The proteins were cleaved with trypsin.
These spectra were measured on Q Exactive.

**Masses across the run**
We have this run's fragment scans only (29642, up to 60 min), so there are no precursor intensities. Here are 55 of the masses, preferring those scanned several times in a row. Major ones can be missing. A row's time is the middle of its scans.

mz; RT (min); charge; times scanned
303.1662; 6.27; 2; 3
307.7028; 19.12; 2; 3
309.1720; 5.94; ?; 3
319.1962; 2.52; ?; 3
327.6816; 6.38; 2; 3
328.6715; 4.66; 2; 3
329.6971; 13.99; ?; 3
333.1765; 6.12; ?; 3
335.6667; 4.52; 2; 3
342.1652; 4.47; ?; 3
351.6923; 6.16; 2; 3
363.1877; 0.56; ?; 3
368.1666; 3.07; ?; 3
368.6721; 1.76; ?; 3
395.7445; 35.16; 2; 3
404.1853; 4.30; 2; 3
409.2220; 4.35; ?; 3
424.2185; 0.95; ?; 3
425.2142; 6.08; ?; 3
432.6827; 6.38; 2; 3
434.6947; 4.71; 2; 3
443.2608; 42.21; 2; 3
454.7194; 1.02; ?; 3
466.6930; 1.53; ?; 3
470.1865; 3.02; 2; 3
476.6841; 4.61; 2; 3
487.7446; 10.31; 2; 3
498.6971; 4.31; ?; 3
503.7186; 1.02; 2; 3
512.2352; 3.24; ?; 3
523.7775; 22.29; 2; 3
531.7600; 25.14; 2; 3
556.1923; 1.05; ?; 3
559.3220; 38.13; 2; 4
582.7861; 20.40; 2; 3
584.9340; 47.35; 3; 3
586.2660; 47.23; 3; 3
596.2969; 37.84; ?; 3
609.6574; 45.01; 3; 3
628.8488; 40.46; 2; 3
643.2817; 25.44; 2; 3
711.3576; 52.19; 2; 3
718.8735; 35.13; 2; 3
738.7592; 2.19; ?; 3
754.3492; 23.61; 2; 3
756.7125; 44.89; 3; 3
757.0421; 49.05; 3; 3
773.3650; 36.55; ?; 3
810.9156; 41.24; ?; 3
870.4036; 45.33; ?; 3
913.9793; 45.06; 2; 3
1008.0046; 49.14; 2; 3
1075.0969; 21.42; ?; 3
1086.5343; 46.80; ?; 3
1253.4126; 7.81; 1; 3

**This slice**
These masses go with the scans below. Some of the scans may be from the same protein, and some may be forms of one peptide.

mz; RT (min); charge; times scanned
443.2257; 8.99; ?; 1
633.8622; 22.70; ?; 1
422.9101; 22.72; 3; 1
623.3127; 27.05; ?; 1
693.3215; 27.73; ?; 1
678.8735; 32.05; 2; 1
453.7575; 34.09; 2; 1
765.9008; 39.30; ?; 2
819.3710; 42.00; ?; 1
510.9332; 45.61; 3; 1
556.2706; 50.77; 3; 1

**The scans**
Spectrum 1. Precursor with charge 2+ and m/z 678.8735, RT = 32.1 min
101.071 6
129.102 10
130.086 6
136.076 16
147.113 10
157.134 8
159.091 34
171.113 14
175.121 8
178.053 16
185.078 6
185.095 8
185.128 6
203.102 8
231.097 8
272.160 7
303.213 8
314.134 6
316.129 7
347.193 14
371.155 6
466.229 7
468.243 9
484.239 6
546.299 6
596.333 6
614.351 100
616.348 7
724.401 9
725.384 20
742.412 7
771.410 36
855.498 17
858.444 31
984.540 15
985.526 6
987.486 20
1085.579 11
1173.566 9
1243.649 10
Possible sequences:
1. IGTTELQPGLAEK (99%)
Peaks accounted for: 101.071: immonium Q, 129.102: y1-H2O, 130.086: y1-NH3, 147.113: y1, 157.134: internal-LA-CO, 171.113: b2, 185.128: internal-LA, 203.102: internal-TT, 231.097: internal-TE, 272.160: b3, 347.193: y3, 468.243: internal-ELQP, 484.239: b5-H2O, 596.333: y6-H2O, 614.351: y6, 724.401: y7-H2O, 725.384: b7-H2O, 742.412: y7, 855.498: y8, 984.540: y9, 1085.579: y10, 1243.649: y12

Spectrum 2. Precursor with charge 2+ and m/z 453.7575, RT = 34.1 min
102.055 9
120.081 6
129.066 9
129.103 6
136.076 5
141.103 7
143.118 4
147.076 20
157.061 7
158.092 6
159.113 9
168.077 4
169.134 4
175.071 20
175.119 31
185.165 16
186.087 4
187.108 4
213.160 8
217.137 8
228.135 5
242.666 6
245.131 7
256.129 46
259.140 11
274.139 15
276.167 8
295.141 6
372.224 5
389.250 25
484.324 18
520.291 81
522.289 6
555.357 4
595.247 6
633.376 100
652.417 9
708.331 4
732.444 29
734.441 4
Possible sequences:
1. SSVLMITR (99%)
Peaks accounted for: 147.076: a2, 157.061: b2-H2O, 158.092: y1-NH3, 159.113: internal-SV-CO, 175.071: b2, 175.119: y1, 185.165: internal-VL-CO, 187.108: internal-SV, 213.160: internal-VL, 217.137: internal-LM-CO, 245.131: internal-LM, 256.129: b3-H2O, 259.140: y2-NH3, 274.139: b3, 276.167: y2, 372.224: y3-NH3, 389.250: y3, 520.291: y4, 633.376: y5, 732.444: y6

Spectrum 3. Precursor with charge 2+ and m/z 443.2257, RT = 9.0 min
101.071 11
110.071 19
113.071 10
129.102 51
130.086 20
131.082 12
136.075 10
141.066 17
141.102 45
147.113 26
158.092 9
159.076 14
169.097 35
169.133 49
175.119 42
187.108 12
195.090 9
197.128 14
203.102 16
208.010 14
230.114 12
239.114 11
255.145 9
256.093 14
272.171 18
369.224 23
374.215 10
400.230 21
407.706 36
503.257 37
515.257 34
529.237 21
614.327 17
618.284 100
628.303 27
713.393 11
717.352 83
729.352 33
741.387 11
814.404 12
Possible sequences:
1. APVDEQAR (99%)
Peaks accounted for: 101.071: immonium Q, 141.102: a2, 158.092: y1-NH3, 169.097: b2, 169.133: internal-PV-CO, 175.119: y1, 197.128: internal-PV, 374.215: y3, 407.706: y7++, 503.257: y4, 618.284: y5, 717.352: y6, 814.404: y7

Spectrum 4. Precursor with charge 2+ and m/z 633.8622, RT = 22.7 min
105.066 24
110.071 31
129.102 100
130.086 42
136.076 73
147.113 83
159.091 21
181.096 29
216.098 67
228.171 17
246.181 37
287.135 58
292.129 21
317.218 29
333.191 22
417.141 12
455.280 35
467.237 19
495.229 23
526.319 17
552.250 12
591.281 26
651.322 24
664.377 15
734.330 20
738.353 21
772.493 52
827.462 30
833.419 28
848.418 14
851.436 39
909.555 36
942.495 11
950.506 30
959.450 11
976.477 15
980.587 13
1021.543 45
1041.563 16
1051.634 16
Possible sequences:
1. SQAAHGVSIVAVK (99%)
Peaks accounted for: 110.071: immonium H, 129.102: y1-H2O, 130.086: y1-NH3, 147.113: y1, 216.098: b2, 228.171: y2-H2O, 246.181: y2, 287.135: b3, 317.218: y3, 455.280: y9++, 467.237: a5, 495.229: b5, 526.319: y11++, 552.250: b6, 651.322: b7, 738.353: b8, 772.493: y8, 833.419: b9-H2O, 851.436: b9, 909.555: y9, 950.506: b10, 980.587: y10, 1021.543: b11, 1051.634: y11

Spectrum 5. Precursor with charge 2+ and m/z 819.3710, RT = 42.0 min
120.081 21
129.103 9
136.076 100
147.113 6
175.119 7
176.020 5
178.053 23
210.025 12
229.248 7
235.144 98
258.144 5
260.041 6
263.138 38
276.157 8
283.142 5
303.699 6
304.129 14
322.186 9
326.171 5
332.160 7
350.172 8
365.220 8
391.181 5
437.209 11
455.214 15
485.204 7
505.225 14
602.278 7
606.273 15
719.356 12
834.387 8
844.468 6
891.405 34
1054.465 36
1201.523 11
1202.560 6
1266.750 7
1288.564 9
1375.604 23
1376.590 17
Possible sequences:
1. YVSSFYGDLTNDEK (99%)
Peaks accounted for: 120.081: immonium F, 129.103: y1-H2O, 136.076: immonium Y, 147.113: y1, 235.144: a2, 258.144: y2-H2O, 263.138: b2, 276.157: y2, 332.160: b3-H2O, 350.172: b3, 391.181: y3, 437.209: b4, 485.204: internal-SSFY, 505.225: y4, 606.273: y5, 719.356: y6, 834.387: y7, 891.405: y8, 1054.465: y9, 1201.523: y10, 1288.564: y11, 1375.604: y12

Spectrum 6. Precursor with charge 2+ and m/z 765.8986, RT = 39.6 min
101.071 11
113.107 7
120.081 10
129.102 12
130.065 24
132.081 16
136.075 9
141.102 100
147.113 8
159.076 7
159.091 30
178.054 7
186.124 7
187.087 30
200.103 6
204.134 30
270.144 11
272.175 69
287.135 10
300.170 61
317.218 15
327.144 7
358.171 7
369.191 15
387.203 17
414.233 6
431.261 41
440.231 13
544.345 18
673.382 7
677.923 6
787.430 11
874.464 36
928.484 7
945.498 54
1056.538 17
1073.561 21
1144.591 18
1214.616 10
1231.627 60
Possible sequences:
1. LWSAQASNEINLGK (99%)
Peaks accounted for: 101.071: immonium Q, 129.102: y1-H2O, 147.113: y1, 159.076: internal-SA, 159.091: immonium W, 186.124: y2-H2O, 200.103: internal-AQ, 204.134: y2, 272.175: a2, 287.135: internal-SAQ, 300.170: b2, 317.218: y3, 358.171: internal-SAQA, 369.191: b3-H2O, 387.203: b3, 414.233: y4-NH3, 431.261: y4, 440.231: b4-H2O, 544.345: y5, 673.382: y6, 787.430: y7, 874.464: y8, 945.498: y9, 1056.538: y10-NH3, 1073.561: y10, 1144.591: y11, 1231.627: y12

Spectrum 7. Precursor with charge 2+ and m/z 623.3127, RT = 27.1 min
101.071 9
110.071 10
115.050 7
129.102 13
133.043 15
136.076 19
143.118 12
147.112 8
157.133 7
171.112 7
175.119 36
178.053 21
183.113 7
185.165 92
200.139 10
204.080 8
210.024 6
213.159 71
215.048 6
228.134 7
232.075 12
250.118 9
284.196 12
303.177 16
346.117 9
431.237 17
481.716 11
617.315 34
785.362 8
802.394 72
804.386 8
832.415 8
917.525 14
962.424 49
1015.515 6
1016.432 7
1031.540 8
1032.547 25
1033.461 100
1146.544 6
Possible sequences:
1. VLAC[Carbamidomethyl]GQWQQR (99%)
Peaks accounted for: 101.071: immonium Q, 133.043: immonium C(cam), 175.119: y1, 185.165: a2, 204.080: internal-AC[Carbamidomethyl]-CO, 213.159: b2, 232.075: internal-AC[Carbamidomethyl], 284.196: b3, 303.177: y2, 346.117: internal-C[Carbamidomethyl]GQ, 431.237: y3, 481.716: y7++, 617.315: y4, 785.362: y6-NH3, 802.394: y6, 962.424: y7, 1016.432: y8-NH3, 1033.461: y8, 1146.544: y9

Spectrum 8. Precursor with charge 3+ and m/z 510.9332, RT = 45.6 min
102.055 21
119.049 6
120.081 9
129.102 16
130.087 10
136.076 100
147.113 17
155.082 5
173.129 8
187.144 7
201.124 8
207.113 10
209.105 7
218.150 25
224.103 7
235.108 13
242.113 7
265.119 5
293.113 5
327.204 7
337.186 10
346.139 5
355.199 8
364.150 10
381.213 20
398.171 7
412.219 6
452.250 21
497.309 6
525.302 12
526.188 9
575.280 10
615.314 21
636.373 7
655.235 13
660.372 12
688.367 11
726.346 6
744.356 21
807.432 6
Possible sequences:
1. LPGSIGYVEYAYAK (99%)
Peaks accounted for: 102.055: immonium E, 129.102: y1-H2O, 130.087: y1-NH3, 136.076: immonium Y, 147.113: y1, 155.082: internal-PG, 201.124: y2-NH3, 207.113: internal-YA-CO, 218.150: y2, 224.103: internal-PGS-H2O, 235.108: internal-YA, 242.113: internal-PGS, 265.119: internal-EY-CO, 293.113: internal-EY, 327.204: a4, 337.186: b4-H2O, 346.139: internal-EYA-H2O, 355.199: b4, 364.150: internal-EYA, 381.213: y3, 398.171: internal-YAY, 412.219: internal-PGSIG, 452.250: y4, 497.309: a6, 525.302: b6, 575.280: internal-PGSIGY, 615.314: y5, 660.372: a7, 688.367: b7, 726.346: y6-H2O, 744.356: y6

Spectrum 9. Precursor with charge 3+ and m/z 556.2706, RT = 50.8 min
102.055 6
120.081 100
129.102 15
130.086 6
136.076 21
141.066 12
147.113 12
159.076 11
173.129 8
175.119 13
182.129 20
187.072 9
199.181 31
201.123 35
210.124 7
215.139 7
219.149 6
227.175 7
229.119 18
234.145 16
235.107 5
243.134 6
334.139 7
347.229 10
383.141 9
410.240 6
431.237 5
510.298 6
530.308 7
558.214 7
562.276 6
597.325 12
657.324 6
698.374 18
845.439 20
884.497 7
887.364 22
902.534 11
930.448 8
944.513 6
Possible sequences:
1. ADGSGTSFVFTSYLSK (99%)
Peaks accounted for: 120.081: immonium F, 129.102: y1-H2O, 130.086: y1-NH3, 136.076: immonium Y, 147.113: y1, 159.076: a2, 173.129: internal-LS-CO, 187.072: b2, 201.123: internal-LS, 234.145: y2, 235.107: internal-SF, 347.229: y3, 510.298: y4, 558.214: b7-H2O, 597.325: y5, 698.374: y6, 845.439: y7, 944.513: y8

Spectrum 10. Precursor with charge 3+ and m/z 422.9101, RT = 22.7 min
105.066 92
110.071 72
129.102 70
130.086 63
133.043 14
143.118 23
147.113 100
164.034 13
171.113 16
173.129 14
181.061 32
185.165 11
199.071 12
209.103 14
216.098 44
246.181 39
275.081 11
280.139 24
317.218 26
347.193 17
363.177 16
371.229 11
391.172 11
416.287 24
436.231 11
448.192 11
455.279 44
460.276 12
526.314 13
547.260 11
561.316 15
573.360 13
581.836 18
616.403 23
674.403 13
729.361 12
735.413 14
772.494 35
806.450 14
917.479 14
The same neutral mass as scan 4, in a different charge state and at about the same time. The peaks in common include that scan's b2, y1, y2, y3, y8, y9++ and y11++.
Possible sequences:
1. SQAAHGVSIVAVK (99%)
Peaks accounted for: 110.071: immonium H, 129.102: y1-H2O, 130.086: y1-NH3, 143.118: internal-VA-CO, 147.113: y1, 171.113: internal-VA, 199.071: b2-NH3, 209.103: internal-AH, 216.098: b2, 246.181: y2, 280.139: internal-AAH, 317.218: y3, 371.229: internal-SIVA, 416.287: y4, 455.279: y9++, 526.314: y11++, 581.836: y12-NH3++, 616.403: y6, 772.494: y8

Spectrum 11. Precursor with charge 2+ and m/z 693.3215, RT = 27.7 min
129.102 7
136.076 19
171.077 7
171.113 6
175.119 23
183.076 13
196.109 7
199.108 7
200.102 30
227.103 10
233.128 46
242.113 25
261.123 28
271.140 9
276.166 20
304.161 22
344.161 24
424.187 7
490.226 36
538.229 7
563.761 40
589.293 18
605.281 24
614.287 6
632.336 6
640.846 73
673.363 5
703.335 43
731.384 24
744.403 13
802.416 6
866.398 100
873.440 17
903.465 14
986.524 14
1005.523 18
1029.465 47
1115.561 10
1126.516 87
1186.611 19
Possible sequences:
1. ASTPYYNVGEER (99%)
Peaks accounted for: 136.076: immonium Y, 171.113: internal-TP-CO, 175.119: y1, 199.108: internal-TP, 233.128: internal-PY-CO, 242.113: b3-H2O, 261.123: internal-PY, 271.140: internal-NVG, 304.161: y2, 424.187: internal-PYY, 490.226: y4, 538.229: internal-PYYN, 563.761: y9++, 589.293: y5, 605.281: y10-H2O++, 614.287: y10++, 703.335: y6, 866.398: y7, 1029.465: y8, 1126.516: y9

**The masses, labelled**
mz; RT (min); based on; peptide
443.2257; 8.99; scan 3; APVDEQAR
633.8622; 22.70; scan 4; SQAAHGVSIVAVK
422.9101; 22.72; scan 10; SQAAHGVSIVAVK
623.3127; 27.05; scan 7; VLAC[Carbamidomethyl]GQWQQR
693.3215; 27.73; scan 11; ASTPYYNVGEER
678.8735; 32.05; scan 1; IGTTELQPGLAEK
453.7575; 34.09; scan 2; SSVLMITR
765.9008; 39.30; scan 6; LWSAQASNEINLGK
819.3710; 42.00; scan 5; YVSSFYGDLTNDEK
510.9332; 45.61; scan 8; LPGSIGYVEYAYAK
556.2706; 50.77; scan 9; ADGSGTSFVFTSYLSK